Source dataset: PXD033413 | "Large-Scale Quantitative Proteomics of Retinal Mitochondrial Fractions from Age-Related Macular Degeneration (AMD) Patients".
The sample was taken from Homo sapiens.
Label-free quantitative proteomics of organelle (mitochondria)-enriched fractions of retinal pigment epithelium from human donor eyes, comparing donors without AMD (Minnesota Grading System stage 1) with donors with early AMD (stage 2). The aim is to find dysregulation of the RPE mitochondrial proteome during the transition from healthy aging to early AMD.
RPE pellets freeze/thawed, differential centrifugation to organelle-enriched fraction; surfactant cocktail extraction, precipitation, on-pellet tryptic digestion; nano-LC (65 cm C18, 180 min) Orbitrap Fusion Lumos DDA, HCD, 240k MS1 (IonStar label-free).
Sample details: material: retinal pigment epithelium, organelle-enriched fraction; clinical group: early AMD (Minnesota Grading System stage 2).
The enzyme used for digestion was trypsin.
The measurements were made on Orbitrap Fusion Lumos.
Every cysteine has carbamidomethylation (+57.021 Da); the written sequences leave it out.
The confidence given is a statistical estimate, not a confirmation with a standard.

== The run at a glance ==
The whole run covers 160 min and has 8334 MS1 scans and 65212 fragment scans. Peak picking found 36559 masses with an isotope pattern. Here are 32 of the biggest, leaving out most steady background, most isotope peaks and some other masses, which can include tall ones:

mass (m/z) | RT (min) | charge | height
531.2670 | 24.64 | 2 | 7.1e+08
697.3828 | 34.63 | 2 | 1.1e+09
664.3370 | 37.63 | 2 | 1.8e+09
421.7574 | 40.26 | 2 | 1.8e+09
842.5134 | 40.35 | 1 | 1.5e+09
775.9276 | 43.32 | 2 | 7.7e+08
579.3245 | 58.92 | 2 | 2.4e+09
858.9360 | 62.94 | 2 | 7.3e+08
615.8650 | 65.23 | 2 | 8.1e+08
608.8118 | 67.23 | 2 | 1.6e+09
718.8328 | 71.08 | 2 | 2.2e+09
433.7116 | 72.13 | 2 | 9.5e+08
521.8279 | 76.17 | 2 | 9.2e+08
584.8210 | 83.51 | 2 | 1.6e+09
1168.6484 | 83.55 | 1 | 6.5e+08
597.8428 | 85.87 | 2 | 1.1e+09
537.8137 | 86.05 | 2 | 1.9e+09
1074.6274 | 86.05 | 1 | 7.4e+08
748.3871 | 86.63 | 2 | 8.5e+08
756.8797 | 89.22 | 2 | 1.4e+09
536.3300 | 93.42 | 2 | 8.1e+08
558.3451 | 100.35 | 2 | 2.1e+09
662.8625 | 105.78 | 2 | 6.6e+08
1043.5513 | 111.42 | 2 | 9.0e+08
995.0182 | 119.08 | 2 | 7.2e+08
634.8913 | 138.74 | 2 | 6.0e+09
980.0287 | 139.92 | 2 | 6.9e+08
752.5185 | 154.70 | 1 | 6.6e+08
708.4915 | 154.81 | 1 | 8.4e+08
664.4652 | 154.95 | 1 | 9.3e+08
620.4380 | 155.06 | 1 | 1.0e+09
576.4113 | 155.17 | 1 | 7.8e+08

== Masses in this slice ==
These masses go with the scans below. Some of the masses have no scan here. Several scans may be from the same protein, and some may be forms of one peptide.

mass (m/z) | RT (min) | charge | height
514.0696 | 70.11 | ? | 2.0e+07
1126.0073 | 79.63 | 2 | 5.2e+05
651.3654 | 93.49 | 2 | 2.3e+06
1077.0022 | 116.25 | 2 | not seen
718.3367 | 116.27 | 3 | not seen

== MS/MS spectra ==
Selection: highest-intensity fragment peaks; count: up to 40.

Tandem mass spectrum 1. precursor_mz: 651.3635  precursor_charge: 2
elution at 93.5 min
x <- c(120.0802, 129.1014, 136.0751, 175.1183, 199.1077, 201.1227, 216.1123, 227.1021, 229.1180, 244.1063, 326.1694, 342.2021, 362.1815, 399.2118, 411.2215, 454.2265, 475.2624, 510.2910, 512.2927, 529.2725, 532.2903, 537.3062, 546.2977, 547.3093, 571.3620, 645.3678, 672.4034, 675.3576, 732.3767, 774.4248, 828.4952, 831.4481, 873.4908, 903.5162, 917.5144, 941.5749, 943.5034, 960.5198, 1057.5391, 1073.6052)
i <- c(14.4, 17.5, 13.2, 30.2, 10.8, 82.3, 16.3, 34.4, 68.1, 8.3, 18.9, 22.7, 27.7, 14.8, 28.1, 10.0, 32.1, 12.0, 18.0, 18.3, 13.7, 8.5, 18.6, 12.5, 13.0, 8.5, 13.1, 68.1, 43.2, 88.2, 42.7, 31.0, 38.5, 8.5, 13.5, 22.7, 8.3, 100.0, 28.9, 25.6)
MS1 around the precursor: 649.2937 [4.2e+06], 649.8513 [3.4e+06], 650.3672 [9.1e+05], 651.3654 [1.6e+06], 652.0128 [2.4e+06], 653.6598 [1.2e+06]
Suggested sequence: DLLSVVYISHR
Reliability: high
Protein: Neurobeachin-like protein 1 (NBEAL1, Q6ZS30)
Labelled peaks: 175.1183 y1 +R, 399.2118 y3 +SH, 512.2927 y4 +I, 675.3576 y5 +Y, 774.4248 y6 +V, 873.4908 y7 +V, 960.5198 y8 +S, 1073.6052 y9 +L, 537.3062 y9^2+, 229.1180 b2 +DL, 342.2021 b3 +L, 903.5162 b8, 943.5034 y8-NH3, 411.2215 b4-H2O, 510.2910 b5-H2O, 201.1227 a2, 136.0751 immonium Y

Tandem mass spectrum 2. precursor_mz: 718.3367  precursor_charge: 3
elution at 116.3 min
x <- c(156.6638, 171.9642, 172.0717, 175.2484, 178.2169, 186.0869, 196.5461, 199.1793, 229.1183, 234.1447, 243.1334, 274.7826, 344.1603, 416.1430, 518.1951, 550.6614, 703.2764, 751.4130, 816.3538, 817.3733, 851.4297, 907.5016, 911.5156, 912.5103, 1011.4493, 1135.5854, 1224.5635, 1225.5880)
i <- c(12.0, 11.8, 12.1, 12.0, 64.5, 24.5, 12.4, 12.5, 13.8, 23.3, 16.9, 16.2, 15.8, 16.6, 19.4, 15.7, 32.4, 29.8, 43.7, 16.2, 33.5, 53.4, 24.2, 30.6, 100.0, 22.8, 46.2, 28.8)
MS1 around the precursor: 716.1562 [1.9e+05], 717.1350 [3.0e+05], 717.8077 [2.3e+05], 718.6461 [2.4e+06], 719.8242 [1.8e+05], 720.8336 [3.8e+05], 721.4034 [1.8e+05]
Suggested sequence: GQCDLELINVCNENSLFK
Reliability: fairly high
Protein: Clathrin heavy chain 1 (CLTC, Q00610)
Labelled peaks: 851.4297 y7, 1011.4493 y8 +C, 1224.5635 y10 +NV, 186.0869 b2 +GQ, 703.2764 b6, 816.3538 b7 +L

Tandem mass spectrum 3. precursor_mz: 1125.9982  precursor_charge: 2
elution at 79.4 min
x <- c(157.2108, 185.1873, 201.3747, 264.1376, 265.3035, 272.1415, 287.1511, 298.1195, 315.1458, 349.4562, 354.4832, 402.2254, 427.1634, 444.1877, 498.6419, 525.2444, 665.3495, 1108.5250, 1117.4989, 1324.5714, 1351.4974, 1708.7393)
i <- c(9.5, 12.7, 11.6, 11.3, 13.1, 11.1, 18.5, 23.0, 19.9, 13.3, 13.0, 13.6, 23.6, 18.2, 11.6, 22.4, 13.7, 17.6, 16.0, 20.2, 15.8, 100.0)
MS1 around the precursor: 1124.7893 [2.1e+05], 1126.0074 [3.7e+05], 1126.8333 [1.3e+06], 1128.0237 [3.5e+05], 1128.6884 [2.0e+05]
Suggested sequence: QWEVPDTASECDSLNSSIGR
Reliability: fairly high
Protein: Stromal interaction molecule 2 (STIM2, Q9P246)
Labelled peaks: 1324.5714 y12, 1708.7393 y16, 315.1458 b2 +QW, 444.1877 b3 +E, 298.1195 b2-NH3, 427.1634 b3-NH3, 525.2444 b4-H2O, 287.1511 a2, 1117.4989 prec-NH3^2+

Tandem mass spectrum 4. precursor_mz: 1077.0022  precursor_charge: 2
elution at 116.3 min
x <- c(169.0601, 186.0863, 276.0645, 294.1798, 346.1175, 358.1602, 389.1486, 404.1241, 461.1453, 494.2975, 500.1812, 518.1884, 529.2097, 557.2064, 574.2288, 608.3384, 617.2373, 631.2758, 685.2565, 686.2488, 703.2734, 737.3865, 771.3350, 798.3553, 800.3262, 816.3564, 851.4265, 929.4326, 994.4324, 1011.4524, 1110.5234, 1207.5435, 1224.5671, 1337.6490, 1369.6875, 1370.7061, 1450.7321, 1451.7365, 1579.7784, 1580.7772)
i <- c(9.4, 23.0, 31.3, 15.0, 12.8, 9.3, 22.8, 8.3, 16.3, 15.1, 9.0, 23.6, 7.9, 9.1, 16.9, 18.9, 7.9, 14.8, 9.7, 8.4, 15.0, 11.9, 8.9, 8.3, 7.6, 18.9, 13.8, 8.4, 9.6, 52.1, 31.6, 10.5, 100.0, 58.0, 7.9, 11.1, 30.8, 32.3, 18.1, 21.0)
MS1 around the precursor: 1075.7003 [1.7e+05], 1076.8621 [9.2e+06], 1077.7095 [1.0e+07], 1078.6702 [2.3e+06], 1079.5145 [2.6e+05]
The same neutral mass as scan 2, at another charge and at about the same time. Recurring here: scan 2's b2, b6, b7, y7, y8 and y10.
Suggested sequence: GQCDLELINVCNENSLFK
Reliability: high
Protein: Clathrin heavy chain 1 (CLTC, Q00610)
Labelled peaks: 294.1798 y2 +FK, 494.2975 y4 +SL, 608.3384 y5 +N, 737.3865 y6 +E, 851.4265 y7 +N, 1011.4524 y8 +C, 1110.5234 y9 +V, 1224.5671 y10 +N, 1337.6490 y11 +I, 1450.7321 y12 +L, 1579.7784 y13 +E, 186.0863 b2 +GQ, 346.1175 b3 +C, 461.1453 b4 +D, 574.2288 b5 +L, 703.2734 b6 +E, 816.3564 b7 +L, 929.4326 b8 +I, 994.4324 y8-NH3, 1207.5435 y10-NH3, 169.0601 b2-NH3, 557.2064 b5-NH3, 685.2565 b6-H2O, 686.2488 b6-NH3, 276.0645 internal-CD, 358.1602 internal-DLE, 389.1486 internal-CDL, 404.1241 internal-QCD, 518.1884 internal-CDLE, 1451.7365 y12 M+1, 1580.7772 y13 M+1

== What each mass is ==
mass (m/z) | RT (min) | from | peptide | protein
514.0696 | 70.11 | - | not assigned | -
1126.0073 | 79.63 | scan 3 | QWEVPDTASECDSLNSSIGR | STIM2
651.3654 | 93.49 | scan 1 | DLLSVVYISHR | NBEAL1
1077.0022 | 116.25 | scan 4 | GQCDLELINVCNENSLFK | CLTC
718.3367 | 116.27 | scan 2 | GQCDLELINVCNENSLFK | CLTC